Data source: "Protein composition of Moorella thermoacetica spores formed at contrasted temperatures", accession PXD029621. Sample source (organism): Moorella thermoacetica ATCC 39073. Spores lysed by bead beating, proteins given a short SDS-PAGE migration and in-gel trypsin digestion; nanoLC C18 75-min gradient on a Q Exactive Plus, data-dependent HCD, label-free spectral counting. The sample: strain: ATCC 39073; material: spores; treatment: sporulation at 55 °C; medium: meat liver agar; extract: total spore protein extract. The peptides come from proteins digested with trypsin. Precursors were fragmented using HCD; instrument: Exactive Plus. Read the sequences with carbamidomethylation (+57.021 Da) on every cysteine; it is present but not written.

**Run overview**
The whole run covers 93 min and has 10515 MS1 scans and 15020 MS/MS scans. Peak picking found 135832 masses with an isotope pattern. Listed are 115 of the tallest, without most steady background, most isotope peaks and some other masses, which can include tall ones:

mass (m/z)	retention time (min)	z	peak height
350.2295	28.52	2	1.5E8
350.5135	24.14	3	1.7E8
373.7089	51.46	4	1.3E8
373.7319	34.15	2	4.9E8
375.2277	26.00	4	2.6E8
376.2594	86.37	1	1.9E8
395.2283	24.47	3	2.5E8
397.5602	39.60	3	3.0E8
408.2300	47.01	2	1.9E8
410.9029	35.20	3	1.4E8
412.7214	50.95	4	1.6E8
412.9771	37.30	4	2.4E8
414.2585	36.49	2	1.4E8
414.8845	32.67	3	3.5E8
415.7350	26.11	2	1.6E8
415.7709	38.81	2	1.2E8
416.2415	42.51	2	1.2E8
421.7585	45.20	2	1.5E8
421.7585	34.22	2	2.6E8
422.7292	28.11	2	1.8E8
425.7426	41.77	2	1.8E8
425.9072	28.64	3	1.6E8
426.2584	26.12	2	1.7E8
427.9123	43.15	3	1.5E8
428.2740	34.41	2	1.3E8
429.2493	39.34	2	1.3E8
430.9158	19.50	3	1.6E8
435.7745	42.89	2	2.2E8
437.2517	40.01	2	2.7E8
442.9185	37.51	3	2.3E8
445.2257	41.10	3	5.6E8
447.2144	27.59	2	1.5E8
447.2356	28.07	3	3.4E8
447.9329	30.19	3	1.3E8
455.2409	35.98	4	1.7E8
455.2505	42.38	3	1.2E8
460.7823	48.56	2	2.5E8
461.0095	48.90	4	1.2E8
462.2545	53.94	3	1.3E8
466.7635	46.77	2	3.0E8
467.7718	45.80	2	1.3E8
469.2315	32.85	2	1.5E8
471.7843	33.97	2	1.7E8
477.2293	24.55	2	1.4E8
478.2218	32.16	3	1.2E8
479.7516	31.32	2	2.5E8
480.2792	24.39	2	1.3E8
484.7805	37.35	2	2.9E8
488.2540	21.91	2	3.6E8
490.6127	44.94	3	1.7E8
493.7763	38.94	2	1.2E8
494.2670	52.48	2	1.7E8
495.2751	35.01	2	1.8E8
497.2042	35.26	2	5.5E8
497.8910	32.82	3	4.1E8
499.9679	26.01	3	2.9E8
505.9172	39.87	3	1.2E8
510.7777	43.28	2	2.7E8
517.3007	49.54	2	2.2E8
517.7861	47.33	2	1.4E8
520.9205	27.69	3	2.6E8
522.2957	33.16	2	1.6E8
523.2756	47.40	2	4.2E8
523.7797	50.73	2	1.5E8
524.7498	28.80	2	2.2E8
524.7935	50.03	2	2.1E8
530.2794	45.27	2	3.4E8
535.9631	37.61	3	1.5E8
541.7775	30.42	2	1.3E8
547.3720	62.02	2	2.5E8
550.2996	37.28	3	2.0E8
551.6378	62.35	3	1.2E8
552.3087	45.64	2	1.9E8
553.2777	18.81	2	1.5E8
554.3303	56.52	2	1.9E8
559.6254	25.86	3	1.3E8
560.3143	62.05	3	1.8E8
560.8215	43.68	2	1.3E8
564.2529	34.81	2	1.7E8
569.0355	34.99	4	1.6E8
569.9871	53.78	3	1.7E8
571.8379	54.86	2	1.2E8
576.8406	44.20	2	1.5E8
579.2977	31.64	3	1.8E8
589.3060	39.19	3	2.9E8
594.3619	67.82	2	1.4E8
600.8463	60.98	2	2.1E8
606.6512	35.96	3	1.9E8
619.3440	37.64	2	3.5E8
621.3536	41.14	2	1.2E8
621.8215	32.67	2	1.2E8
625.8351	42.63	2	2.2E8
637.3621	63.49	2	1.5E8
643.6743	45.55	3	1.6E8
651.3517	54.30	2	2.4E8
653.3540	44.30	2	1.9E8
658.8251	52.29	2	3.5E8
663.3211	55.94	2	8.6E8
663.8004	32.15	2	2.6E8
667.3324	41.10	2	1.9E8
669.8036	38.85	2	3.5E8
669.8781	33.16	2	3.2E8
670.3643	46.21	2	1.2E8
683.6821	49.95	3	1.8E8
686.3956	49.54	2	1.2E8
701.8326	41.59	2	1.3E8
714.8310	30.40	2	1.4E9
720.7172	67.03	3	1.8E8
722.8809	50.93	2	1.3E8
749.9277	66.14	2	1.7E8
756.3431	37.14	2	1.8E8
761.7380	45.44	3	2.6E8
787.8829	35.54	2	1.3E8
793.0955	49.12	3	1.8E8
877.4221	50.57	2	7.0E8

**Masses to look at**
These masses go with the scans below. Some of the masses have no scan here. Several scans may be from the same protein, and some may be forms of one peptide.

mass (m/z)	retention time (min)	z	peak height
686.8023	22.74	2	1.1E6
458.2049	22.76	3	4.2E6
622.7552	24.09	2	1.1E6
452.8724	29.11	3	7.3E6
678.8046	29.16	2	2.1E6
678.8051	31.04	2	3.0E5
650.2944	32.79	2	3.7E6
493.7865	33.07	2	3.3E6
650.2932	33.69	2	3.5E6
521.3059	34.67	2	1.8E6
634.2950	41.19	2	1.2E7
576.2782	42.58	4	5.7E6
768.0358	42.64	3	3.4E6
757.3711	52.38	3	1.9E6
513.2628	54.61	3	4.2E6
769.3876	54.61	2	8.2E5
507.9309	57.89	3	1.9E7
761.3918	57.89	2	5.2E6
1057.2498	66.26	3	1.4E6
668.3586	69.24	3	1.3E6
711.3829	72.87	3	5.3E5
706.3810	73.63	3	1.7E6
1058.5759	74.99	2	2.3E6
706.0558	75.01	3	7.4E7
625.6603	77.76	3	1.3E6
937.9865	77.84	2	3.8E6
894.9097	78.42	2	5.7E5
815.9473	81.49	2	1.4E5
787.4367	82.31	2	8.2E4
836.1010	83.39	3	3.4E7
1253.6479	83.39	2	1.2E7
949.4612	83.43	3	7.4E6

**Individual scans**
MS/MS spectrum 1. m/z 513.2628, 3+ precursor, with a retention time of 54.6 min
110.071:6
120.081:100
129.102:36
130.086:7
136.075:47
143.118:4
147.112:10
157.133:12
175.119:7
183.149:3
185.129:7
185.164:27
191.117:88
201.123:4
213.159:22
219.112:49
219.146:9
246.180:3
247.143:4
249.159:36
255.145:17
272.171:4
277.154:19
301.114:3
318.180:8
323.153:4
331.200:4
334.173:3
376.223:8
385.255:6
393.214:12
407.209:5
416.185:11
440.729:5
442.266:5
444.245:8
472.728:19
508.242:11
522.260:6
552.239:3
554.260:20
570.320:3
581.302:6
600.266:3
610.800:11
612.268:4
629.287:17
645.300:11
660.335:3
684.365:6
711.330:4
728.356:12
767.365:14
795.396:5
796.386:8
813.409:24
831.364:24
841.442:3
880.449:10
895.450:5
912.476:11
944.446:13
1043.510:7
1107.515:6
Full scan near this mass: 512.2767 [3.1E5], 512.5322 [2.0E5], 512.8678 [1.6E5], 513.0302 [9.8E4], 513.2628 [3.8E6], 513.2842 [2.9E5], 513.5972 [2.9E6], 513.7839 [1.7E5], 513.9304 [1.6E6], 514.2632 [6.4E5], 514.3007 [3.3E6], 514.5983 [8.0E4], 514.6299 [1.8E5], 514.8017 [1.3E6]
Peptide call: AFVLYLGEHDM[Oxidation]VK
Estimated confidence: 0.99
Next best: n/a
Marked peaks: y1 147.112, y2 246.180, y3 393.214, y4 508.242, y5 645.300, y5++ 323.153, y7 831.364, y7++ 416.185, y8 944.446, y8++ 472.728, y9 1107.515, y9++ 554.260, y10++ 610.800, y11++ 660.335, b2 219.112, b3 318.180, y1-H2O 129.102, y1-NH3 130.086, y4-CH4SO 444.245, y5-CH4SO 581.302, y7-CH4SO 767.365, y8-CH4SO 880.449, y8-CH4SO++ 440.729, y9-CH4SO 1043.510, y9-CH4SO++ 522.260, a2 191.117, VL-CO internal 185.164, VL internal 213.159, FV internal 247.143, LY-CO internal 249.159, LY internal 277.154, YLG internal 334.173, VLY internal 376.223, imm H 110.071, imm F 120.081, imm Y 136.075

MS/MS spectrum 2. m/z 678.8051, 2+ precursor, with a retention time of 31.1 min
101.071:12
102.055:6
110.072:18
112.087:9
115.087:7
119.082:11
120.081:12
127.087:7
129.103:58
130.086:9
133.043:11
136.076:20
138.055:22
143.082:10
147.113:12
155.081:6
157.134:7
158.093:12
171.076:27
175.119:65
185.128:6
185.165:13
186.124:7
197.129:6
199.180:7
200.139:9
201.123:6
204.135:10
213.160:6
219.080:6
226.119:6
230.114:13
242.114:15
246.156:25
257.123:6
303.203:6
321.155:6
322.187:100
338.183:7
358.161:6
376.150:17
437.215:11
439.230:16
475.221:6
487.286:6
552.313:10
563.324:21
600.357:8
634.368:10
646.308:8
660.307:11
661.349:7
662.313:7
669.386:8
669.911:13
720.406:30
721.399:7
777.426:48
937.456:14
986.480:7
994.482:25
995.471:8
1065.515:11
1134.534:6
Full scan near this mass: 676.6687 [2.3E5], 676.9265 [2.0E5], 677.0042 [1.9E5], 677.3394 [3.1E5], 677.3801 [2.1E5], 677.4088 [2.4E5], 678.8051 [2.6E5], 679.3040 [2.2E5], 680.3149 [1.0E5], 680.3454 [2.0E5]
Peptide call: KGDMYVEMGGNR
Estimated confidence: 0.60
Next best: n/a
Marked peaks: y1 175.119, b2 186.124, y1-NH3 158.093, imm E 102.055, imm R-NH3 112.087, imm Y 136.076

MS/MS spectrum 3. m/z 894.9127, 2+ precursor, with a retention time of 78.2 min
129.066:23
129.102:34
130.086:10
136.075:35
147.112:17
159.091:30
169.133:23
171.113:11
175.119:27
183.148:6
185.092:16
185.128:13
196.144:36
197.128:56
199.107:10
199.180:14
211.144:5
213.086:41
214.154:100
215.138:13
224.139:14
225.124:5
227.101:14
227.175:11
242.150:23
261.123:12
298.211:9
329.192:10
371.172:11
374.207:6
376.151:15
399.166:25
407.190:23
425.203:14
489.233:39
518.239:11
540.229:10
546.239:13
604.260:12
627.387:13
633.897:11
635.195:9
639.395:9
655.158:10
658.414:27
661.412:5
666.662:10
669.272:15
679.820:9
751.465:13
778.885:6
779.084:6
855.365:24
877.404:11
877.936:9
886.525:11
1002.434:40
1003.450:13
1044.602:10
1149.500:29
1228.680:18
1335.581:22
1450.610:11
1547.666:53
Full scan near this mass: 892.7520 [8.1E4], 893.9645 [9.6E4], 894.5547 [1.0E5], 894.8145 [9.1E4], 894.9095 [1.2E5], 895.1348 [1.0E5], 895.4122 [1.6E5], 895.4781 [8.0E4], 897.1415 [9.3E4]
Peptide call: QIPDWFFSVEDYDK
Estimated confidence: 0.99
Next best: n/a
Marked peaks: y1 147.112, y3 425.203, y4 540.229, y5 669.272, y7 855.365, y8 1002.434, y9 1149.500, y10 1335.581, y11 1450.610, y12 1547.666, b2 242.150, y1-H2O 129.102, y1-NH3 130.086, y3-H2O 407.190, b2-H2O 224.139, b2-NH3 225.124, b8-H2O 1003.450, a2 214.154, IP-CO internal 183.148, PD-CO internal 185.092, IP internal 211.144, PD internal 213.086, PDW internal 399.166, imm Y 136.075, imm W 159.091

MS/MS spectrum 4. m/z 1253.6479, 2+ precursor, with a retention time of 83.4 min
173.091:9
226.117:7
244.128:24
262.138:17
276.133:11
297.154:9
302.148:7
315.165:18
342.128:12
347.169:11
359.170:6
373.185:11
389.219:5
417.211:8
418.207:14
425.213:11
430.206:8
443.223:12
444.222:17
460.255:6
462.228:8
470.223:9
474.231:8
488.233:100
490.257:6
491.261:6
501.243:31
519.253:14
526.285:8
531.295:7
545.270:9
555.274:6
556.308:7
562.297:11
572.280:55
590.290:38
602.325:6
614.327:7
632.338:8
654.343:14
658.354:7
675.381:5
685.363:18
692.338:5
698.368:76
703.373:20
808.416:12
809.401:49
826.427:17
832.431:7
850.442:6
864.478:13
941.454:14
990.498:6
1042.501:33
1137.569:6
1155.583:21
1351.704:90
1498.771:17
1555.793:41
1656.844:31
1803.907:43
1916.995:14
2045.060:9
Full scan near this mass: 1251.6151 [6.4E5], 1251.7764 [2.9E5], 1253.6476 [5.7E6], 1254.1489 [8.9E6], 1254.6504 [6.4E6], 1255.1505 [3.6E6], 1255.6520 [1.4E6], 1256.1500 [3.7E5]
Peptide call: TAAAFGAIFTGFPVITDQPLPEDK
Estimated confidence: 0.99
Next best: n/a
Marked peaks: y2 262.138, y4 488.233, y6 698.368, y7 826.427, y8 941.454, y9 1042.501, y13 1498.771, y14 1555.793, y15 1656.844, y16 1803.907, y17 1916.995, y19 2045.060, b2 173.091, b3 244.128, b4 315.165, b5 462.228, b6 519.253, b7 590.290, b8 703.373, b9 850.442, b12 1155.583, b14 1351.704, y4-H2O 470.223, y7-H2O 808.416, y7-NH3 809.401, b3-H2O 226.117, b4-H2O 297.154, b5-H2O 444.222, b6-H2O 501.243, b7-H2O 572.280, b8-H2O 685.363, b9-H2O 832.431, b11-H2O 990.498, b12-H2O 1137.569, a6 491.261, a7 562.297, a8 675.381, AFG internal 276.133, GFP internal 302.148, PED internal 342.128, AAFG internal 347.169, FGAI internal 389.219, PVITD internal 526.285, PVITDQ internal 654.343

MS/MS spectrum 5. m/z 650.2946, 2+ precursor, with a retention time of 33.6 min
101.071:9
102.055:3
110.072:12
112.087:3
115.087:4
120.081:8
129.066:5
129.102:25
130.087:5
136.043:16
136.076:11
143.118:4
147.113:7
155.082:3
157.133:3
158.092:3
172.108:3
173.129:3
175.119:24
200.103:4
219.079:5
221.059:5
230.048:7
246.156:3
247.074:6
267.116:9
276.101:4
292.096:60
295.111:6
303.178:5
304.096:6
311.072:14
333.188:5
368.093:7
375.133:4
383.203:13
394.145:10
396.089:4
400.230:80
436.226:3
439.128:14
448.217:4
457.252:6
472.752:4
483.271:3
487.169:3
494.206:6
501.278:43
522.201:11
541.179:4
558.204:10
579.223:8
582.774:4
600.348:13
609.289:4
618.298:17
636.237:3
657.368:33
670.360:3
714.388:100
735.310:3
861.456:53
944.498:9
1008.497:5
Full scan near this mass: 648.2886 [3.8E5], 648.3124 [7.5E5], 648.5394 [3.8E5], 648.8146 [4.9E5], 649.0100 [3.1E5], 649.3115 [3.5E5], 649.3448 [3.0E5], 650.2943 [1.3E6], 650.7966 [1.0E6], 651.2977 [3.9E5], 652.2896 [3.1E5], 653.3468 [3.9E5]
Peptide call: AGM[Dioxidation]M[Oxidation]FGGVTPGAR
Estimated confidence: 0.90
Next best: n/a
Marked peaks: y1 175.119, y2 246.156, y3 303.178, y4 400.230, y5 501.278, y6 600.348, y7 657.368, y8 714.388, y9 861.456, y10 1008.497, b2 129.066, b3 292.096, b4 439.128, y1-NH3 158.092, y4-NH3 383.203, y5-H2O 483.271, y10-CH4SO 944.498, b4-CH4SO 375.133, b5-CH4SO 522.201, b6-CH4SO 579.223, b8-CH4SO 735.310, a2 101.071, precursor-CH4SO++ 618.298, PG internal 155.082, GM[Dioxidation] internal 221.059, M[Oxidation]F-CO internal 267.116, M[Oxidation]F internal 295.111, M[Dioxidation]M[Oxidation] internal 311.072, GM[Dioxidation]M[Oxidation] internal 368.093, imm R-NH3 112.087, imm F 120.081

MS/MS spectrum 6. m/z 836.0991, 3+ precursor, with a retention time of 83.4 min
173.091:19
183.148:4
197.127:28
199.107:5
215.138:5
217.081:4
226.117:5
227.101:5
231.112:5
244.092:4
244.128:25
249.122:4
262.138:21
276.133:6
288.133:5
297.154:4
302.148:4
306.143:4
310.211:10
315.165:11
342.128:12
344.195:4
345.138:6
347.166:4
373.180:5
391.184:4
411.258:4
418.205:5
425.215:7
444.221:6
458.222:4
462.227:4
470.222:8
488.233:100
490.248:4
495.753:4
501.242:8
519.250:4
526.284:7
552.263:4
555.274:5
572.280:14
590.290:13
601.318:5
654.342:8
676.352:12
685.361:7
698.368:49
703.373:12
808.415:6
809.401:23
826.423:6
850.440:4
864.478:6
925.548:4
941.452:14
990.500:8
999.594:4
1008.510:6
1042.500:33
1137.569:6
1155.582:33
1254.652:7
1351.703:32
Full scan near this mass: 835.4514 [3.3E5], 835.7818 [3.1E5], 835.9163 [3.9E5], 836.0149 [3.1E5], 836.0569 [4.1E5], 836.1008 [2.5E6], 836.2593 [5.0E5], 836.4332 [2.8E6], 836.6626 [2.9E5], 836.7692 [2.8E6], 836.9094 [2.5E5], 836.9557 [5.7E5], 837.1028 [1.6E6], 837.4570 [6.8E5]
The same neutral mass as scan 4, at another charge and at about the same time. Shared peaks include that scan's b12, b14, y2, y4, y6, y7, y8 and y9.
Peptide call: TAAAFGAIFTGFPVITDQPLPEDK
Estimated confidence: 0.99
Next best: n/a
Marked peaks: y2 262.138, y3 391.184, y4 488.233, y5 601.318, y6 698.368, y7 826.423, y8 941.452, y9 1042.500, y11 1254.652, y12++ 676.352, b2 173.091, b3 244.128, b4 315.165, b6 519.250, b7 590.290, b8 703.373, b9 850.440, b11 1008.510, b12 1155.582, b14 1351.703, y4-H2O 470.222, y7-H2O 808.415, y7-NH3 809.401, b3-H2O 226.117, b4-H2O 297.154, b5-H2O 444.221, b6-H2O 501.242, b7-H2O 572.280, b8-H2O 685.361, b11-H2O 990.500, b12-H2O 1137.569, PV internal 197.127, PE-CO internal 199.107, IT internal 215.138, TD internal 217.081, PE internal 227.101, FT-H2O internal 231.112, DQ internal 244.092, FT internal 249.122, AFG internal 276.133, FTG-H2O internal 288.133, GFP internal 302.148, FTG internal 306.143, PVI internal 310.211, PED internal 342.128, FPV internal 344.195, TDQ internal 345.138, PVIT internal 411.258, ITDQ internal 458.222, PVITD internal 526.284, PLPED internal 552.263, PVITDQ internal 654.342

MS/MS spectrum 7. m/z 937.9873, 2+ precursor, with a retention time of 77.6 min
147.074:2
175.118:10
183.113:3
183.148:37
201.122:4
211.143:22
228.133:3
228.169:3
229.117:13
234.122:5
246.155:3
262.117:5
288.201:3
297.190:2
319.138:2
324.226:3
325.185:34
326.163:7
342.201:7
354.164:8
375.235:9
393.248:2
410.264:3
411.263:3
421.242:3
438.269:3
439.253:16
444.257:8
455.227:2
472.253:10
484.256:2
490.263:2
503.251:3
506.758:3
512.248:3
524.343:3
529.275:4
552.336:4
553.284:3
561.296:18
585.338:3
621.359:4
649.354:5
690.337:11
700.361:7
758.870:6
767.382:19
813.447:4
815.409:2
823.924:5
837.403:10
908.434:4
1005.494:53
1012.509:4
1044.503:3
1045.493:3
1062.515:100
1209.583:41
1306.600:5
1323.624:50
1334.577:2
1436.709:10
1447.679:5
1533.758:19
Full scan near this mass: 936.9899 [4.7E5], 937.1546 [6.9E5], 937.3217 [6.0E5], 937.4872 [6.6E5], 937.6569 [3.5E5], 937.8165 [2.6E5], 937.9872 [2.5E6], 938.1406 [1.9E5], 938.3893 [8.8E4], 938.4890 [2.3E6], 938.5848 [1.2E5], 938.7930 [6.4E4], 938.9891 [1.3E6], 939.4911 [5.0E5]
Peptide call: LDLPINFGPAFEGESIR
Estimated confidence: 0.99
Next best: n/a
Marked peaks: y1 175.118, y2 288.201, y3 375.235, y5 561.296, y6 690.337, y7 837.403, y8 908.434, y9 1005.494, y9++ 503.251, y10 1062.515, y11 1209.583, y12 1323.624, y13 1436.709, y14 1533.758, y14++ 767.382, y15++ 823.924, b2 229.117, b3 342.201, b4 439.253, b5 552.336, b7 813.447, y10-H2O 1044.503, y10-NH3 1045.493, y12-NH3 1306.600, y14-NH3++ 758.870, y15-NH3++ 815.409, b4-H2O 421.242, b6-NH3 649.354, a2 201.122, a5 524.343, LP-CO internal 183.148, LP internal 211.143, IN internal 228.133, NF-CO internal 234.122, NF internal 262.117, NFG internal 319.138, LPI internal 324.226, PIN internal 325.185, LPIN internal 438.269, PINF internal 472.253, PINFG internal 529.275

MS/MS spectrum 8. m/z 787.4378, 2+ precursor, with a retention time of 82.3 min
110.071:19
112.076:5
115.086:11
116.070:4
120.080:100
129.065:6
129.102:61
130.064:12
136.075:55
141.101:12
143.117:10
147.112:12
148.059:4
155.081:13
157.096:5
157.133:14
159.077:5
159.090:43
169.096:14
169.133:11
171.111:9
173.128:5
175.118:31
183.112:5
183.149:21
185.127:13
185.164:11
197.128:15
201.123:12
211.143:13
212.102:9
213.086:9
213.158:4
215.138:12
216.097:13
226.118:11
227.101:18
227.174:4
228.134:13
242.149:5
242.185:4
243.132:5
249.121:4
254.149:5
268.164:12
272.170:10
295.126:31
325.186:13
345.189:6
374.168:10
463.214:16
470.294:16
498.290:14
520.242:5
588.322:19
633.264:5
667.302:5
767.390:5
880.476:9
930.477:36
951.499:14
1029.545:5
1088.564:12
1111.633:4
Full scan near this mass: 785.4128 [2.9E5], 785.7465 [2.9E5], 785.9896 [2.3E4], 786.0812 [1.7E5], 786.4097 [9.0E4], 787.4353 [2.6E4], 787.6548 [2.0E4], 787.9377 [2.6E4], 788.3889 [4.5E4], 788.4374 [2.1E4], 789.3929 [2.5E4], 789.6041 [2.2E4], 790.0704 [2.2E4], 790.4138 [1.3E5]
Peptide call: IKLDLPINFGPAFE
Estimated confidence: 0.80
Next best: n/a
Marked peaks: y1 148.059, y2 295.126, y4 463.214, y6 667.302, b2 242.185, b4 470.294, b10 1111.633, GPA internal 226.118, PIN internal 325.186, imm F 120.080

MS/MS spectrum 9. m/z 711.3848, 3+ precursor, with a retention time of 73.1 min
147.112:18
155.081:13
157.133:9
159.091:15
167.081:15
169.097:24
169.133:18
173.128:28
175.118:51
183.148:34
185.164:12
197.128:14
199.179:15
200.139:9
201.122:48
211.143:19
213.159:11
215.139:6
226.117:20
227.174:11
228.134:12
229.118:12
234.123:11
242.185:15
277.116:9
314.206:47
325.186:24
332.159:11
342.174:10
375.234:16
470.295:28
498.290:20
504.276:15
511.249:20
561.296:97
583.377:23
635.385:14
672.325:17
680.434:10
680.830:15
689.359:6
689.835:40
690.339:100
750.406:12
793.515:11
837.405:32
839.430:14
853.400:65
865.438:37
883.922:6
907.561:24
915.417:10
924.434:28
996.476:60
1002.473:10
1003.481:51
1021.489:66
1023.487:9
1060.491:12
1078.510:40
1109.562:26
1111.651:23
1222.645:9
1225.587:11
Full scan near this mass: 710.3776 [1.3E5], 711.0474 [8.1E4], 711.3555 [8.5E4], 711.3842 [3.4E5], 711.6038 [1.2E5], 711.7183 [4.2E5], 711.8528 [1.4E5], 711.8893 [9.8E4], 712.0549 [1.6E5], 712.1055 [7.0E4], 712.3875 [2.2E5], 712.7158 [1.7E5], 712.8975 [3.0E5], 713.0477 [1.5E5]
Peptide call: IKLDLPINFGP[Oxidation]AFEGESIR
Estimated confidence: 0.35
Next best: n/a
Marked peaks: y1 175.118, y3 375.234, y4 504.276, y5 561.296, y6 690.339, y7 837.405, y9 1021.489, y9++ 511.249, y10 1078.510, y11 1225.587, b2 242.185, b4 470.295, b5 583.377, b6 680.434, b7 793.515, b8 907.561, b10 1111.651, y6-H2O 672.325, y9-H2O 1003.481, b3-H2O++ 169.133, SI-CO internal 173.128, LP-CO internal 183.148, IN-CO internal 200.139, SI internal 201.122, LP internal 211.143, IN internal 228.134, LD internal 229.118, FE internal 277.116, PIN internal 325.186, P[Oxidation]AF internal 332.159

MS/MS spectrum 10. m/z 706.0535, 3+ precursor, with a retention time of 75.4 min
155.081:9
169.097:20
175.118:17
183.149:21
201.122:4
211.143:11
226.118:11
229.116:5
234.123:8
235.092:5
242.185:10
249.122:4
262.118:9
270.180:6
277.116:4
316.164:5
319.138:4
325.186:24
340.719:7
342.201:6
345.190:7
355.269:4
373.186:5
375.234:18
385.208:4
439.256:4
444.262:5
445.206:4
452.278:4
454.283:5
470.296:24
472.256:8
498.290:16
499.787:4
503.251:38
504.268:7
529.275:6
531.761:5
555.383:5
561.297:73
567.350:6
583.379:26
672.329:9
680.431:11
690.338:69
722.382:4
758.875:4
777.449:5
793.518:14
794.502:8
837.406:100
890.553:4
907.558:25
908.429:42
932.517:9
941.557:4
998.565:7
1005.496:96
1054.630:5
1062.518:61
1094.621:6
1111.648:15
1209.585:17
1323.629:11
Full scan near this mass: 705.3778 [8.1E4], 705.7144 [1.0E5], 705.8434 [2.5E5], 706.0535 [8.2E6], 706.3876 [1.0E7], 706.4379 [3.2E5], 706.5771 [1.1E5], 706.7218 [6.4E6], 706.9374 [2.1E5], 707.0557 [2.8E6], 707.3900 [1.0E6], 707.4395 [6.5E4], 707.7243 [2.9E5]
Compared with scan 7, the neutral mass is about 241.18 Da heavier. The peaks in common include that scan's y5, y6, y7, y9, y9++, y10, y11 and y12. Moved by the same mass: scan 7's b2 to 470.296 (b4 here), b3 to 583.379 (b5 here), b4 to 680.431 (b6 here), b5 to 793.518 (b7 here), b7 to 1054.630 (b9 here).
Peptide call: IKLDLPINFGPAFEGESIR
Estimated confidence: 0.99
Next best: n/a
Marked peaks: y1 175.118, y3 375.234, y5 561.297, y6 690.338, y7 837.406, y9 1005.496, y9++ 503.251, y10 1062.518, y10++ 531.761, y11 1209.585, y12 1323.629, b2 242.185, b3 355.269, b4 470.296, b5 583.379, b6 680.431, b6++ 340.719, b7 793.518, b8 907.558, b8++ 454.283, b9 1054.630, b10 1111.648, y6-H2O 672.329, y14-NH3++ 758.875, b10-NH3 1094.621, a5 555.383, GP internal 155.081, PA internal 169.097, LP-CO internal 183.149, SI internal 201.122, LP internal 211.143, GPA internal 226.118, LD internal 229.116, NF-CO internal 234.123, FE-CO internal 249.122, NF internal 262.118, FE internal 277.116, PAF internal 316.164, NFG internal 319.138, PIN internal 325.186, LDL internal 342.201, FGPA internal 373.186, LDLP internal 439.256, PAFE internal 445.206, PINF internal 472.256, PINFG internal 529.275

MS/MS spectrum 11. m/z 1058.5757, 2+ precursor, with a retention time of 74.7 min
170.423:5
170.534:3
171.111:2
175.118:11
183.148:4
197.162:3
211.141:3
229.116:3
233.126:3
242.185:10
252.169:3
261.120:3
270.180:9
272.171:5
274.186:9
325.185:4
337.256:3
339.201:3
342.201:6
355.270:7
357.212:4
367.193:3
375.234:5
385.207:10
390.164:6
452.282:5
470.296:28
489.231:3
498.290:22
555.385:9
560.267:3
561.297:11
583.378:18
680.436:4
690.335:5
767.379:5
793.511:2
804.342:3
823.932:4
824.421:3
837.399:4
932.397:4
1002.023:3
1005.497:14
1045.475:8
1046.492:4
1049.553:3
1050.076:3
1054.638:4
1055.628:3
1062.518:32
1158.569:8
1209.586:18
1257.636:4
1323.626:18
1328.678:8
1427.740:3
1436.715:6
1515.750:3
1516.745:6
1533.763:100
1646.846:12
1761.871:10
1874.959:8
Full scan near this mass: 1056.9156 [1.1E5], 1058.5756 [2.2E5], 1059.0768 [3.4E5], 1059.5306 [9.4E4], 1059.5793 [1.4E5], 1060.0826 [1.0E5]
Same neutral mass as scan 10, in a different charge state. The peaks in common include that scan's y3, y5, y6, y7, y9, y10, y11 and y12.
Peptide call: IKLDLPINFGPAFEGESIR
Estimated confidence: 0.99
Next best: n/a
Marked peaks: y1 175.118, y3 375.234, y5 561.297, y6 690.335, y7 837.399, y9 1005.497, y10 1062.518, y11 1209.586, y12 1323.626, y13 1436.715, y14 1533.763, y14++ 767.379, y15 1646.846, y15++ 823.932, y16 1761.871, y17 1874.959, y18++ 1002.023, b2 242.185, b3 355.270, b4 470.296, b5 583.378, b6 680.436, b7 793.511, y14-H2O 1515.750, y14-NH3 1516.745, b3-H2O 337.256, b4-H2O 452.282, a5 555.385, LP-CO internal 183.148, LP internal 211.141, LD internal 229.116, PIN internal 325.185, LDL internal 342.201, KLD internal 357.212
Probably mixed in: GLEPYEVAVLLQNDDADVR, 2+, precursor 1058.53. Ions: b2 171.111, y2 274.186, b5 560.267, y7 804.342, y8 932.397, y10 1158.569, y11 1257.636, y12 1328.678, y13 1427.740

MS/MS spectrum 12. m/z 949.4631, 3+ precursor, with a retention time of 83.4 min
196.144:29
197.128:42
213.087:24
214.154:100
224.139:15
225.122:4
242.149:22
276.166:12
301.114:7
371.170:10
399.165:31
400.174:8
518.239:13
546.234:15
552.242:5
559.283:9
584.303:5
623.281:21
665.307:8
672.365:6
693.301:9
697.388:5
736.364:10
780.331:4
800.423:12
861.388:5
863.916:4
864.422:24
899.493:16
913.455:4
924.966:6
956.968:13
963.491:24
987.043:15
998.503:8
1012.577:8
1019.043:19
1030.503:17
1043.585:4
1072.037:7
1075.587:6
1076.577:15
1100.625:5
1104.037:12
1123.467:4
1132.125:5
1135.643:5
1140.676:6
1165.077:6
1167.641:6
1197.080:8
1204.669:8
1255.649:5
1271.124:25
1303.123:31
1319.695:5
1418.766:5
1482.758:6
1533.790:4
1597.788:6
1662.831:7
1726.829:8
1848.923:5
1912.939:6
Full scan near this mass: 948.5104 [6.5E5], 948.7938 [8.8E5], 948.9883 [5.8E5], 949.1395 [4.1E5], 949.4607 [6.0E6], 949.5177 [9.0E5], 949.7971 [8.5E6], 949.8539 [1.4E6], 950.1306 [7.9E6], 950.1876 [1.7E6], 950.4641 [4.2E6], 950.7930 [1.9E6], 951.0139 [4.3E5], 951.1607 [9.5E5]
Compared with scan 3, the neutral mass is about 1057.56 Da heavier. Shared peaks include that scan's b2. Shifted by that mass: scan 3's y1 to 1204.669 (y10 here), y3 to 1482.758 (y12 here), y4 to 1597.788 (y13 here), y5 to 1726.829 (y14 here), y7 to 1912.939 (y16 here).
Peptide call: QIPDWFFSVEDYDKIVQIAM[Oxidation]ETR
Estimated confidence: 0.99
Next best: n/a
Marked peaks: y2 276.166, y4 552.242, y5 623.281, y6 736.364, y7 864.422, y8 963.491, y9 1076.577, y10 1204.669, y11 1319.695, y12 1482.758, y13 1597.788, y14 1726.829, y14++ 863.916, y15++ 913.455, y16 1912.939, y16++ 956.968, y17++ 1030.503, y18++ 1104.037, y19++ 1197.080, y21++ 1303.123, b2 242.149, y5-CH4SO 559.283, y6-CH4SO 672.365, y7-CH4SO 800.423, y8-CH4SO 899.493, y9-CH4SO 1012.577, y10-CH4SO 1140.676, y12-CH4SO 1418.766, y13-CH4SO 1533.790, y14-CH4SO 1662.831, y16-CH4SO 1848.923, y16-CH4SO++ 924.966, y17-CH4SO++ 998.503, y18-CH4SO++ 1072.037, y19-CH4SO++ 1165.077, y21-CH4SO++ 1271.124, b2-H2O 224.139, b2-NH3 225.122, a2 214.154, PD internal 213.087, PDW internal 399.165, PDWF internal 546.234, PDWFF internal 693.301, PDWFFS internal 780.331

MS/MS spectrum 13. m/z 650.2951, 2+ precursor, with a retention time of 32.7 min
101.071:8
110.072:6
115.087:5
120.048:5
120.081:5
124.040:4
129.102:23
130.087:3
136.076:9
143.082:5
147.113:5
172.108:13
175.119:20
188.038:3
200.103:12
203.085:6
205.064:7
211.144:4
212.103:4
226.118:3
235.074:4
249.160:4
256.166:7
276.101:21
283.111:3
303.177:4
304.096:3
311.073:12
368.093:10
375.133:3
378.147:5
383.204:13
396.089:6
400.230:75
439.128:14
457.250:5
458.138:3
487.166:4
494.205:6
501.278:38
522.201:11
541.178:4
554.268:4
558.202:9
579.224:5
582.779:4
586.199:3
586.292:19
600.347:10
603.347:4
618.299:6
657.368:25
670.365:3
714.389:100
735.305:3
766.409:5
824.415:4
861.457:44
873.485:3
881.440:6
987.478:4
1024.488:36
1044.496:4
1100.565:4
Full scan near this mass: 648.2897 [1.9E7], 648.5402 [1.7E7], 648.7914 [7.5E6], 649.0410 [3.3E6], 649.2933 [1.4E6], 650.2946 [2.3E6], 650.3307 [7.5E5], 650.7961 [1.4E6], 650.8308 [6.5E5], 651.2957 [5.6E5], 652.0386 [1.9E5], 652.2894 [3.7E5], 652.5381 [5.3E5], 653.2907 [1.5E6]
Same precursor as scan 5. A modification may sit on another residue here, which would move the fragments between the two sites. Recurring here: that scan's y1, y3, y4, y5, y6, y7, y8 and y9.
Peptide call: AGM[Oxidation]M[Dioxidation]FGGVTPGAR
Estimated confidence: 0.90
Next best: n/a
Marked peaks: y1 175.119, y3 303.177, y4 400.230, y5 501.278, y6 600.347, y7 657.368, y8 714.389, y9 861.457, y10 1024.488, b3 276.101, b4 439.128, b5 586.199, y4-NH3 383.204, b3-CH4SO 212.103, b4-CH4SO 375.133, b5-CH4SO 522.201, b6-CH4SO 579.224, a2 101.071, a5 558.202, precursor-CH4SO++ 618.299, GM[Oxidation] internal 205.064, PGA internal 226.118, M[Oxidation]M[Dioxidation] internal 311.073, GM[Oxidation]M[Dioxidation] internal 368.093, M[Oxidation]M[Dioxidation]F internal 458.138, imm F 120.081

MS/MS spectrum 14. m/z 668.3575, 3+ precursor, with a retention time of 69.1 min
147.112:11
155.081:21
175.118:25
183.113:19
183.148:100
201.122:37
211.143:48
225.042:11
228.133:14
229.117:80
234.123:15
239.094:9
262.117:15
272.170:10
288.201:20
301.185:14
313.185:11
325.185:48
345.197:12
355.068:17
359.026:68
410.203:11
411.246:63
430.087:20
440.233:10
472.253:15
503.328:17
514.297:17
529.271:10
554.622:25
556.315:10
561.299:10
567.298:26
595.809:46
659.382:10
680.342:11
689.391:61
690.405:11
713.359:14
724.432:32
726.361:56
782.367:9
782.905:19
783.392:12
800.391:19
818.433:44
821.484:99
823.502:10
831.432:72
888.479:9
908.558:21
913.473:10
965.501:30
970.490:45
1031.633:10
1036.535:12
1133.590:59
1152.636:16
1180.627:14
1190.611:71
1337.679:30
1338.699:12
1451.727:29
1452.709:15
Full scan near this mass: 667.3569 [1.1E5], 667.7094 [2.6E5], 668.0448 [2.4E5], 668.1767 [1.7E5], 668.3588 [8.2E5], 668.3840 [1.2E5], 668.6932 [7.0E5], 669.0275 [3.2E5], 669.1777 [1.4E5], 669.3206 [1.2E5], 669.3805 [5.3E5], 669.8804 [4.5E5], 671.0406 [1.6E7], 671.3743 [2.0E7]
Compared with scan 7, the neutral mass is about 128.09 Da heavier. Shared peaks include scan 7's b2. Shifted by that mass: scan 7's y3 to 503.328 (y4 here), y5 to 689.391 (y6 here), y6 to 818.433 (y7 here), y7 to 965.501 (y8 here), y8 to 1036.535 (y9 here).
Peptide call: LDLPINFGPAFEGESIRK
Estimated confidence: 0.99
Next best: n/a
Marked peaks: y1 147.112, y4 503.328, y6 689.391, y6++ 345.197, y7 818.433, y8 965.501, y9 1036.535, y10 1133.590, y10++ 567.298, y11 1190.611, y11++ 595.809, y12 1337.679, y13 1451.727, y13++ 726.361, y14++ 782.905, y15++ 831.432, y15+++ 554.622, b2 229.117, a2 201.122, GP internal 155.081, LP-CO internal 183.148, LP internal 211.143, IN internal 228.133, NF-CO internal 234.123, NF internal 262.117, PIN internal 325.185, PINF internal 472.253, PINFG internal 529.271

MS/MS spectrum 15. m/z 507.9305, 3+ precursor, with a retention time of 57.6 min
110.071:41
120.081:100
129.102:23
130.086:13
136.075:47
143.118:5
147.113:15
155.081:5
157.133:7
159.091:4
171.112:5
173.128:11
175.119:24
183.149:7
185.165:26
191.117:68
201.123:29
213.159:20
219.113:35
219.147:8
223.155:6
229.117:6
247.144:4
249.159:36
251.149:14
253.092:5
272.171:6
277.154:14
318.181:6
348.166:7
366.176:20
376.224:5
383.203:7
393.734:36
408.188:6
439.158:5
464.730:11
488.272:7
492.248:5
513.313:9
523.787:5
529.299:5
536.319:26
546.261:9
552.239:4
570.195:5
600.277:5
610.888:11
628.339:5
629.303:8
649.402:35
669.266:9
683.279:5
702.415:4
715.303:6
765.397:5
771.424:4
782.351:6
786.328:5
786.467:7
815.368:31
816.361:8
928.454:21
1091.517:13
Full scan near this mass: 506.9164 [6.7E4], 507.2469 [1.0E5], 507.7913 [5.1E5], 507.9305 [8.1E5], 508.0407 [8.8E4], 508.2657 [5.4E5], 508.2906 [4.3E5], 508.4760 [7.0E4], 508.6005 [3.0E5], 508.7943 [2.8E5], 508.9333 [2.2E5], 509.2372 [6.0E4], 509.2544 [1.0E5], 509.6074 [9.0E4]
Compared with scan 1, the neutral mass is about 16.00 Da lighter. The peaks in common include that scan's b2, b3 and y1. Moved by the same mass, divided by the ion's charge: that scan's y4 to 492.248, y5 to 629.303, y7 to 815.368, y7++ to 408.188, y8 to 928.454.
Peptide call: AFVLYLGEHDMVK
Estimated confidence: 0.99
Next best: n/a
Marked peaks: y1 147.113, y4 492.248, y5 629.303, y7 815.368, y7++ 408.188, y8 928.454, y8++ 464.730, y9 1091.517, y9++ 546.261, b2 219.113, b3 318.181, y1-H2O 129.102, y1-NH3 130.086, a2 191.117, LG-CO internal 143.118, LG internal 171.112, VL-CO internal 185.165, VL internal 213.159, FV-CO internal 219.147, FV internal 247.144, LY-CO internal 249.159, HD internal 253.092, LY internal 277.154, VLY internal 376.224, GEHD internal 439.158, imm H 110.071, imm F 120.081, imm Y 136.075

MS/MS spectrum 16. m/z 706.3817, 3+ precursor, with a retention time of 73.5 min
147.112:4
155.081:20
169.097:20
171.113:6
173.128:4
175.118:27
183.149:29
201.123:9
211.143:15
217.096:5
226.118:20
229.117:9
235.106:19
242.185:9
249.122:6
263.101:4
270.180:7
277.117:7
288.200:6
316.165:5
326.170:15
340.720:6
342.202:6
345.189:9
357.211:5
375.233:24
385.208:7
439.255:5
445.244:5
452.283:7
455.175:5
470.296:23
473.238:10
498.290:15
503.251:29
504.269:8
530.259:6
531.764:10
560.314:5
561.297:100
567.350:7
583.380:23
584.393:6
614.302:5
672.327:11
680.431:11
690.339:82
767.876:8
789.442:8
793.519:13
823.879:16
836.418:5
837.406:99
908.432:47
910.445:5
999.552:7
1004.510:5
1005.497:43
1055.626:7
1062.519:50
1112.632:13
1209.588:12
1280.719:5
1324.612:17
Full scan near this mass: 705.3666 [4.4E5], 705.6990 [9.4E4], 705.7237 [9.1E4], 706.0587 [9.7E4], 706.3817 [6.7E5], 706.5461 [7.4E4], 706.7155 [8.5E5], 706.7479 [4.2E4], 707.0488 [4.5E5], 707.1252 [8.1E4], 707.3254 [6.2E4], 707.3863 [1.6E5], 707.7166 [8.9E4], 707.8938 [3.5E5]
Compared with scan 10, this peptide measures about 0.98 Da heavier. The peaks in common include scan 10's y5, y6, y7, y9, y9++, y10, y10++ and y11. Shifted by that mass: scan 10's b10 to 1112.632, y12 to 1324.612.
Peptide call: IKLDLPIN[Deamidated]FGPAFEGESIR
Estimated confidence: 0.98
Next best: n/a
Marked peaks: y1 175.118, y2 288.200, y3 375.233, y5 561.297, y6 690.339, y7 837.406, y9 1005.497, y9++ 503.251, y10 1062.519, y10++ 531.764, y11 1209.588, y12 1324.612, y14++ 767.876, b2 242.185, b4 470.296, b5 583.380, b6 680.431, b6++ 340.720, b7 793.519, b10 1112.632, b12 1280.719, y6-H2O 672.327, b4-H2O 452.283, GP internal 155.081, PA internal 169.097, SI-CO internal 173.128, LP-CO internal 183.149, SI internal 201.123, LP internal 211.143, GPA internal 226.118, LD internal 229.117, N[Deamidated]F-CO internal 235.106, FE-CO internal 249.122, N[Deamidated]F internal 263.101, FE internal 277.117, PAF internal 316.165, DLP internal 326.170, LDL internal 342.202, KLD internal 357.211, LDLP internal 439.255, PIN[Deamidated]F internal 473.238, PIN[Deamidated]FG internal 530.259

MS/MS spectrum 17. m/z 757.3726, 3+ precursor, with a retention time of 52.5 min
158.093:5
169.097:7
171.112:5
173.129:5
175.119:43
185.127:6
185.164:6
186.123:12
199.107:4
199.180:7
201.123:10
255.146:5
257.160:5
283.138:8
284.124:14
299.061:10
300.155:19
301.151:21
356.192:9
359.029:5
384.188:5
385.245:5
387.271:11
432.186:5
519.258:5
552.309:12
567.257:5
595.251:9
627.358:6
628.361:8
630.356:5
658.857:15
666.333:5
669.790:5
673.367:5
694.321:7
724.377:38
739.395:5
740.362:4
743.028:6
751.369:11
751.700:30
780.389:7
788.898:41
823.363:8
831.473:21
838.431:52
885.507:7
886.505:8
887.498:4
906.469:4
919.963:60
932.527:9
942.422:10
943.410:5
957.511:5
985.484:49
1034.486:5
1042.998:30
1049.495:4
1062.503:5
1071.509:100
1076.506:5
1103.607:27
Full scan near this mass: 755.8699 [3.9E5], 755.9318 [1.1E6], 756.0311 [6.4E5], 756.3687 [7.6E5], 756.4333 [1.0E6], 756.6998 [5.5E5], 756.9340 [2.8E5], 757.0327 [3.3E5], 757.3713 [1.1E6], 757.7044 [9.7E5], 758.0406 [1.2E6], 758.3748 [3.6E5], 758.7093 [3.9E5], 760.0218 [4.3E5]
Peptide call: KGDMYVEMGGNRTPAFELVR
Estimated confidence: 0.99
Next best: n/a
Marked peaks: y1 175.119, y3 387.271, y7 831.473, y8 932.527, y12++ 658.857, y13++ 724.377, y14++ 788.898, y15++ 838.431, y16++ 919.963, y17++ 985.484, y18++ 1042.998, y19++ 1071.509, b2 186.123, b3 301.151, b4 432.186, b5 595.251, b6 694.321, b7 823.363, b17++ 942.422, y1-NH3 158.093, y2-NH3 257.160, y14-NH3++ 780.389, y18-NH3++ 1034.486, y19-H2O++ 1062.503, b2-NH3 169.097, b3-H2O 283.138, b3-NH3 284.124, a5 567.257, precursor-H2O+++ 751.369, precursor-NH3+++ 751.700, TP-CO internal 171.112, TP internal 199.107

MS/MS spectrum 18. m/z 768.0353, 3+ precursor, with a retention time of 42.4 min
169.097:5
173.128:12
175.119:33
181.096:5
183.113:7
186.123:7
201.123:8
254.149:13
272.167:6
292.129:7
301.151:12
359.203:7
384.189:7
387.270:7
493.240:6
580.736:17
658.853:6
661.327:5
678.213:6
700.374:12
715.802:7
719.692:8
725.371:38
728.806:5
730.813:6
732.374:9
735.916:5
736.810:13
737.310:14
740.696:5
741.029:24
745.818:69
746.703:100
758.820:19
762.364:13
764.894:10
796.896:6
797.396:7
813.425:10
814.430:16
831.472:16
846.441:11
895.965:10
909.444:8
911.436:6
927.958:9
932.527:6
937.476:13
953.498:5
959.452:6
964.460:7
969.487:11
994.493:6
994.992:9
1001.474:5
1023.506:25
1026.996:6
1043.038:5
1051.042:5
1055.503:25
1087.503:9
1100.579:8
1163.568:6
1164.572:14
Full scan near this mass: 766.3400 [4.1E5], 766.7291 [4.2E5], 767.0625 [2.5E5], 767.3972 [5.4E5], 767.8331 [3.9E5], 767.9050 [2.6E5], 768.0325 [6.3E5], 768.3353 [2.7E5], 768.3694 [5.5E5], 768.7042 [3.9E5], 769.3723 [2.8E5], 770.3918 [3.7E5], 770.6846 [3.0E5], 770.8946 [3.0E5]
Compared with scan 17, this peptide measures about 31.99 Da heavier. Recurring here: that scan's b2, b3, y1, y3, y7, y8 and y12++. Moved by the same mass, divided by the ion's charge: that scan's y17++ to 1001.474, y19++ to 1087.503.
Peptide call: KGDM[Oxidation]YVEM[Oxidation]GGNRTPAFELVR
Estimated confidence: 0.99
Next best: n/a
Marked peaks: y1 175.119, y3 387.270, y7 831.472, y8 932.527, y12++ 658.853, y13++ 732.374, y14++ 796.896, y15++ 846.441, y16++ 927.958, y17++ 1001.474, y19++ 1087.503, b2 186.123, b3 301.151, y6-NH3++ 359.203, y13-CH4SO++ 700.374, y14-CH4SO++ 764.894, y15-CH4SO++ 814.430, y16-CH4SO++ 895.965, b2-NH3 169.097, b4-CH4SO 384.189, b19-H2O++ 1055.503, precursor-CH4SO+++ 746.703, precursor-NH3+++ 762.364, y14++ iso1 797.396

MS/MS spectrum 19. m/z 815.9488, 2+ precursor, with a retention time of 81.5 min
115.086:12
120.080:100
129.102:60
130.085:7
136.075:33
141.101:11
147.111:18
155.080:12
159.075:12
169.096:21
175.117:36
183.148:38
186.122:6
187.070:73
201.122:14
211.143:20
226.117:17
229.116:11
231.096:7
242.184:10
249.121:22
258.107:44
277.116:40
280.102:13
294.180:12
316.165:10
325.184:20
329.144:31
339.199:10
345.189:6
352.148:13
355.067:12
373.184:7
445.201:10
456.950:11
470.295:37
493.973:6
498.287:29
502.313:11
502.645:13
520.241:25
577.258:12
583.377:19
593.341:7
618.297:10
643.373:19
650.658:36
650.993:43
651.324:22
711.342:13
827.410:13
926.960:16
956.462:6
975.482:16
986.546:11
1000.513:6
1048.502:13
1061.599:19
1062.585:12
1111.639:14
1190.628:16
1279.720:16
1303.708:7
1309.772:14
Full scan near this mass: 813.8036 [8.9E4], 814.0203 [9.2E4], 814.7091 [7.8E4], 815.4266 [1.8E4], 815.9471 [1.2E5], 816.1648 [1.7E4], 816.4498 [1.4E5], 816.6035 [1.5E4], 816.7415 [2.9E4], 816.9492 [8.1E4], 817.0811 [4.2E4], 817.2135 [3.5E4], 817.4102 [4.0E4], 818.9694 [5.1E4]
Compared with scan 11, the neutral mass is about 485.25 Da lighter. Shared peaks include that scan's b2, b4 and b5. Moved by the same mass: that scan's y7 to 352.148 (y3 here), y9 to 520.241 (y5 here), y10 to 577.258 (y6 here), y14 to 1048.502 (y10 here).
Peptide call: IKLDLPINFGPAFEG
Estimated confidence: 0.75
Next best: n/a
Marked peaks: y3 352.148, y5 520.241, y6 577.258, y10 1048.502, b2 242.184, b4 470.295, b5 583.377, b10 1111.639, b12 1279.720, y2-H2O 187.070, GPA internal 226.117, PAF internal 316.165, PIN internal 325.184, FGPA internal 373.184, PAFE internal 445.201, imm F 120.080

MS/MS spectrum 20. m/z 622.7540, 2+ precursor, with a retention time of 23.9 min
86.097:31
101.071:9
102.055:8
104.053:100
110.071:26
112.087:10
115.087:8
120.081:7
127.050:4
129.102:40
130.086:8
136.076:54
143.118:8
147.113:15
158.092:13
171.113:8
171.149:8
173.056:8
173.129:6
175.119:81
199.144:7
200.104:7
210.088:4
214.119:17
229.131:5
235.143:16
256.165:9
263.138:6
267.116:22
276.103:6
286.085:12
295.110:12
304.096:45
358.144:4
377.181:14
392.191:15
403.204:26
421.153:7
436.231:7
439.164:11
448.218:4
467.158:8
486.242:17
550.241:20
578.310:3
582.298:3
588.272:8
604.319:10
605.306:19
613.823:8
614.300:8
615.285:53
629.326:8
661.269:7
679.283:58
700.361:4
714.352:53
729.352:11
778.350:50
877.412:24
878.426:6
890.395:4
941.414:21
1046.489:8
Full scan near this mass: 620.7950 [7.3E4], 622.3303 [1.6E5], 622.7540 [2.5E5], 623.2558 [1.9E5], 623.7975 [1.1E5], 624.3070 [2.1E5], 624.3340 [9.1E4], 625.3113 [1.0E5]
Peptide call: GDMYVEM[Oxidation]GGNR
Estimated confidence: 0.99
Next best: n/a
Marked peaks: y1 175.119, y4 403.204, y5 550.241, y6 679.283, y7 778.350, y8 941.414, b2 173.056, b3 304.096, b4 467.158, y1-NH3 158.092, y5-CH4SO 486.242, y6-CH4SO 615.285, y6-H2O 661.269, y7-CH4SO 714.352, y8-CH4SO 877.412, b3-H2O 286.085, a3 276.103, a4 439.164, YV-CO internal 235.143, YV internal 263.138, MY-CO internal 267.116, MY internal 295.110, imm E 102.055, imm M 104.053, imm R-NH3 112.087, imm Y 136.076

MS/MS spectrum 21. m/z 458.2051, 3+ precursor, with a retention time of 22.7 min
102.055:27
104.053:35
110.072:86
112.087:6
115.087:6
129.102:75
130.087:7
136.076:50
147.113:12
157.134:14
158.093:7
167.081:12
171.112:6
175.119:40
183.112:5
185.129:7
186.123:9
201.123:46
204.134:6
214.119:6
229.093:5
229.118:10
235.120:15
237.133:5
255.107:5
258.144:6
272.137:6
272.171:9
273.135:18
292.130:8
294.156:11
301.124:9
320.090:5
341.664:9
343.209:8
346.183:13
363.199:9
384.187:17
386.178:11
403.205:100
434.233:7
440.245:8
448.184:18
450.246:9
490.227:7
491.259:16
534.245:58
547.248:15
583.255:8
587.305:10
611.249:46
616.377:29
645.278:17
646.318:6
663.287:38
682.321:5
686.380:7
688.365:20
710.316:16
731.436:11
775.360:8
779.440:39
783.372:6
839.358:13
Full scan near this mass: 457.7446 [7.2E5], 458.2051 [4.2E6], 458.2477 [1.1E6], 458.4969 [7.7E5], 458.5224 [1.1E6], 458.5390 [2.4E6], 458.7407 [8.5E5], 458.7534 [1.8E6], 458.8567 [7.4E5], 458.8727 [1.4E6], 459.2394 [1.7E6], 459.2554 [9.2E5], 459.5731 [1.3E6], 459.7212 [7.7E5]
Peptide call: KGDM[Oxidation]YVEMGGNR
Estimated confidence: 0.99
Next best: n/a
Marked peaks: y1 175.119, y3 346.183, y4 403.205, y5 534.245, y6 663.287, b2 186.123, b4 448.184, b5 611.249, b6 710.316, b7 839.358, y1-NH3 158.093, y2-NH3 272.137, y4-NH3 386.178, y6-H2O 645.278, b4-CH4SO 384.187, b5-CH4SO 547.248, b6-CH4SO 646.318, b7-CH4SO 775.360, a5 583.255, a6 682.321, VE-CO internal 201.123, GGN internal 229.093, VE internal 229.118, GDM[Oxidation] internal 320.090, imm E 102.055, imm M 104.053, imm R-NH3 112.087, imm Y 136.076

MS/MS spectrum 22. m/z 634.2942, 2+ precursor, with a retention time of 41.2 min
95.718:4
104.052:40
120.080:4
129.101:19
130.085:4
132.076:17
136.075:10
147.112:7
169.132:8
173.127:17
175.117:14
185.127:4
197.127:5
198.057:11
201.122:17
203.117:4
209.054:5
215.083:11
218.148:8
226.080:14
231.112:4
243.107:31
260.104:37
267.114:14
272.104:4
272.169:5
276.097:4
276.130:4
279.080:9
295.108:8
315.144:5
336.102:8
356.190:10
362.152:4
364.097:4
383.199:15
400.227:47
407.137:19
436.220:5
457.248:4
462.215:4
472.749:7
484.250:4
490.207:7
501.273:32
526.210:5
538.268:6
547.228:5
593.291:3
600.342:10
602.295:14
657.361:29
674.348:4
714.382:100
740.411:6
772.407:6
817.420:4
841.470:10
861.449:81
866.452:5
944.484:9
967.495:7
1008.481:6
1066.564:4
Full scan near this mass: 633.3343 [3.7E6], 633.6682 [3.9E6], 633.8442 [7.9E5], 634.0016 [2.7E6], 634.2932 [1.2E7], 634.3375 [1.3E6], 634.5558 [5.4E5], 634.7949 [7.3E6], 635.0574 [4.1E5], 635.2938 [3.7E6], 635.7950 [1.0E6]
Relative to scan 5, this peptide measures about 32.00 Da lighter. The peaks in common include that scan's y1, y4, y5, y6, y7, y8, y9 and y10. Shifted by that mass: scan 5's b4 to 407.137.
Peptide call: AGMM[Oxidation]FGGVTPGAR
Estimated confidence: 0.90
Next best: n/a
Marked peaks: y1 175.117, y4 400.227, y5 501.273, y6 600.342, y7 657.361, y8 714.382, y9 861.449, y10 1008.481, b3 260.104, b4 407.137, y4-NH3 383.199, y5-NH3 484.250, y10-CH4SO 944.484, b5-CH4SO 490.207, b6-CH4SO 547.228, precursor-CH4SO++ 602.295, VT-CO internal 173.127, VT internal 201.122, M[Oxidation]F-CO internal 267.114, MM[Oxidation] internal 279.080, M[Oxidation]F internal 295.108, GMM[Oxidation] internal 336.102, imm M 104.052, imm F 120.080

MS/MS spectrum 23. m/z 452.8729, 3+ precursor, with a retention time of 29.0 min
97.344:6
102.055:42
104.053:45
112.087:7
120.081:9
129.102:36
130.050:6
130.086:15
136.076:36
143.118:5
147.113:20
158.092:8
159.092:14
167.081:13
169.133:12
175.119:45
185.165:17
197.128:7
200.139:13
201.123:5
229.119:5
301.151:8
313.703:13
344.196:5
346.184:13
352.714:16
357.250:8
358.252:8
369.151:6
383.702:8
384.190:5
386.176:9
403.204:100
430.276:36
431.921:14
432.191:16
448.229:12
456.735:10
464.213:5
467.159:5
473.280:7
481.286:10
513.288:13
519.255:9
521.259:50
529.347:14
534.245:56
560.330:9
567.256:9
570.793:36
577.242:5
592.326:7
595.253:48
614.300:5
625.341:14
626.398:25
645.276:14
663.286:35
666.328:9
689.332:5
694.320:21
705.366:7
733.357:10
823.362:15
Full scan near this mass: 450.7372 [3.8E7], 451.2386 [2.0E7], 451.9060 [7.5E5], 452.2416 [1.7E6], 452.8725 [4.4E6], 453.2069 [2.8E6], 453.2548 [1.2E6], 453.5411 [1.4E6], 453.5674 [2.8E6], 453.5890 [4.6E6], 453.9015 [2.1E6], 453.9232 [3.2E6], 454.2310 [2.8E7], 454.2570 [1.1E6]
Compared with scan 21, this peptide measures about 16.00 Da lighter. Shared peaks include scan 21's y1, y3, y4, y5 and y6. Shifted by that mass: that scan's b4 to 432.191, b5 to 595.253, b6 to 694.320, b7 to 823.362.
Peptide call: KGDMYVEMGGNR
Estimated confidence: 0.99
Next best: n/a
Marked peaks: y1 175.119, y3 346.184, y4 403.204, y5 534.245, y6 663.286, b3 301.151, b4 432.191, b5 595.253, b6 694.320, b7 823.362, y1-NH3 158.092, y4-NH3 386.176, y6-H2O 645.276, b5-H2O 577.242, a5 567.256, a6 666.328, VE-CO internal 201.123, VE internal 229.119, GDMY internal 467.159, imm E 102.055, imm M 104.053, imm R-NH3 112.087, imm Y 136.076
Probably mixed in: YRQPSTPVGVVR, 3+, precursor 453.59. Ions: y4 430.276, b3 448.229, y5 529.347, y6 626.398, b6 733.357

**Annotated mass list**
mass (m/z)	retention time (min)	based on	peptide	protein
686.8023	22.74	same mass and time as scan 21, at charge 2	KGDM[Oxidation]YVEMGGNR	Carbon monoxide dehydrogenase/acetyl-CoA synthase subunit alpha (P27988)
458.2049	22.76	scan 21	KGDM[Oxidation]YVEMGGNR	Carbon monoxide dehydrogenase/acetyl-CoA synthase subunit alpha (P27988)
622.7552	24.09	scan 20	GDMYVEM[Oxidation]GGNR	Carbon monoxide dehydrogenase/acetyl-CoA synthase subunit alpha (P27988)
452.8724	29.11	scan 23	KGDMYVEMGGNR	Carbon monoxide dehydrogenase/acetyl-CoA synthase subunit alpha (P27988)
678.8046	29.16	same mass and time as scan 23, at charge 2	KGDMYVEMGGNR	Carbon monoxide dehydrogenase/acetyl-CoA synthase subunit alpha (P27988)
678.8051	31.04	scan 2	KGDMYVEMGGNR (uncertain)	Carbon monoxide dehydrogenase/acetyl-CoA synthase subunit alpha (P27988), if the peptide is right
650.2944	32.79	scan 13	AGM[Oxidation]M[Dioxidation]FGGVTPGAR	Carbon monoxide dehydrogenase/acetyl-CoA synthase subunit alpha (P27988)
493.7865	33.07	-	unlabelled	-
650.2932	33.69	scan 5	AGM[Dioxidation]M[Oxidation]FGGVTPGAR	Carbon monoxide dehydrogenase/acetyl-CoA synthase subunit alpha (P27988)
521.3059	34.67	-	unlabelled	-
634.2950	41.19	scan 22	AGMM[Oxidation]FGGVTPGAR	Carbon monoxide dehydrogenase/acetyl-CoA synthase subunit alpha (P27988)
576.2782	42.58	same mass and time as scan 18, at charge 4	KGDM[Oxidation]YVEM[Oxidation]GGNRTPAFELVR	Carbon monoxide dehydrogenase/acetyl-CoA synthase subunit alpha (P27988)
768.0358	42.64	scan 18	KGDM[Oxidation]YVEM[Oxidation]GGNRTPAFELVR	Carbon monoxide dehydrogenase/acetyl-CoA synthase subunit alpha (P27988)
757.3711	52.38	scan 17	KGDMYVEMGGNRTPAFELVR	Carbon monoxide dehydrogenase/acetyl-CoA synthase subunit alpha (P27988)
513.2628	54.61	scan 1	AFVLYLGEHDM[Oxidation]VK	Carbon monoxide dehydrogenase/acetyl-CoA synthase subunit alpha (P27988)
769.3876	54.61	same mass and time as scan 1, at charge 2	AFVLYLGEHDM[Oxidation]VK	Carbon monoxide dehydrogenase/acetyl-CoA synthase subunit alpha (P27988)
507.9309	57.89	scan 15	AFVLYLGEHDMVK	Carbon monoxide dehydrogenase/acetyl-CoA synthase subunit alpha (P27988)
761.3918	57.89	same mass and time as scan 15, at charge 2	AFVLYLGEHDMVK	Carbon monoxide dehydrogenase/acetyl-CoA synthase subunit alpha (P27988)
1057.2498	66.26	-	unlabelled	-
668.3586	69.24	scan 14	LDLPINFGPAFEGESIRK	Carbon monoxide dehydrogenase/acetyl-CoA synthase subunit alpha (P27988)
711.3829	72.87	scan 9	IKLDLPINFGP[Oxidation]AFEGESIR (only a guess)	Carbon monoxide dehydrogenase/acetyl-CoA synthase subunit alpha (P27988), if the peptide is right
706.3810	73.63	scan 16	IKLDLPIN[Deamidated]FGPAFEGESIR	Carbon monoxide dehydrogenase/acetyl-CoA synthase subunit alpha (P27988)
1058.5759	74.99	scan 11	IKLDLPINFGPAFEGESIR	Carbon monoxide dehydrogenase/acetyl-CoA synthase subunit alpha (P27988)
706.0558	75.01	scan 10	IKLDLPINFGPAFEGESIR	Carbon monoxide dehydrogenase/acetyl-CoA synthase subunit alpha (P27988)
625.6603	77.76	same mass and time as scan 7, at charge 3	LDLPINFGPAFEGESIR	Carbon monoxide dehydrogenase/acetyl-CoA synthase subunit alpha (P27988)
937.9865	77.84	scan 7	LDLPINFGPAFEGESIR	Carbon monoxide dehydrogenase/acetyl-CoA synthase subunit alpha (P27988)
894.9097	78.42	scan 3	QIPDWFFSVEDYDK	Carbon monoxide dehydrogenase/acetyl-CoA synthase subunit alpha (P27988)
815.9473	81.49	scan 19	IKLDLPINFGPAFEG (uncertain)	Carbon monoxide dehydrogenase/acetyl-CoA synthase subunit alpha (P27988), if the peptide is right
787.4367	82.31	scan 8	IKLDLPINFGPAFE (uncertain)	Carbon monoxide dehydrogenase/acetyl-CoA synthase subunit alpha (P27988), if the peptide is right
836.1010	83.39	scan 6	TAAAFGAIFTGFPVITDQPLPEDK	Carbon monoxide dehydrogenase/acetyl-CoA synthase subunit alpha (P27988)
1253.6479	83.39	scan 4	TAAAFGAIFTGFPVITDQPLPEDK	Carbon monoxide dehydrogenase/acetyl-CoA synthase subunit alpha (P27988)
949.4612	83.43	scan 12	QIPDWFFSVEDYDKIVQIAM[Oxidation]ETR	Carbon monoxide dehydrogenase/acetyl-CoA synthase subunit alpha (P27988)

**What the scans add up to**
- Scans 1, 3, 4, 5, 6, 7, 10, 11, 12, 13, 14, 15, 16, 17, 18, 20, 21, 22 and 23: 11 peptides of Carbon monoxide dehydrogenase/acetyl-CoA synthase subunit alpha (P27988). These scans cover residues 225-237, 250-309 and 316-354 of its 729 residues. Scans 2, 8, 9 and 19 may belong here too.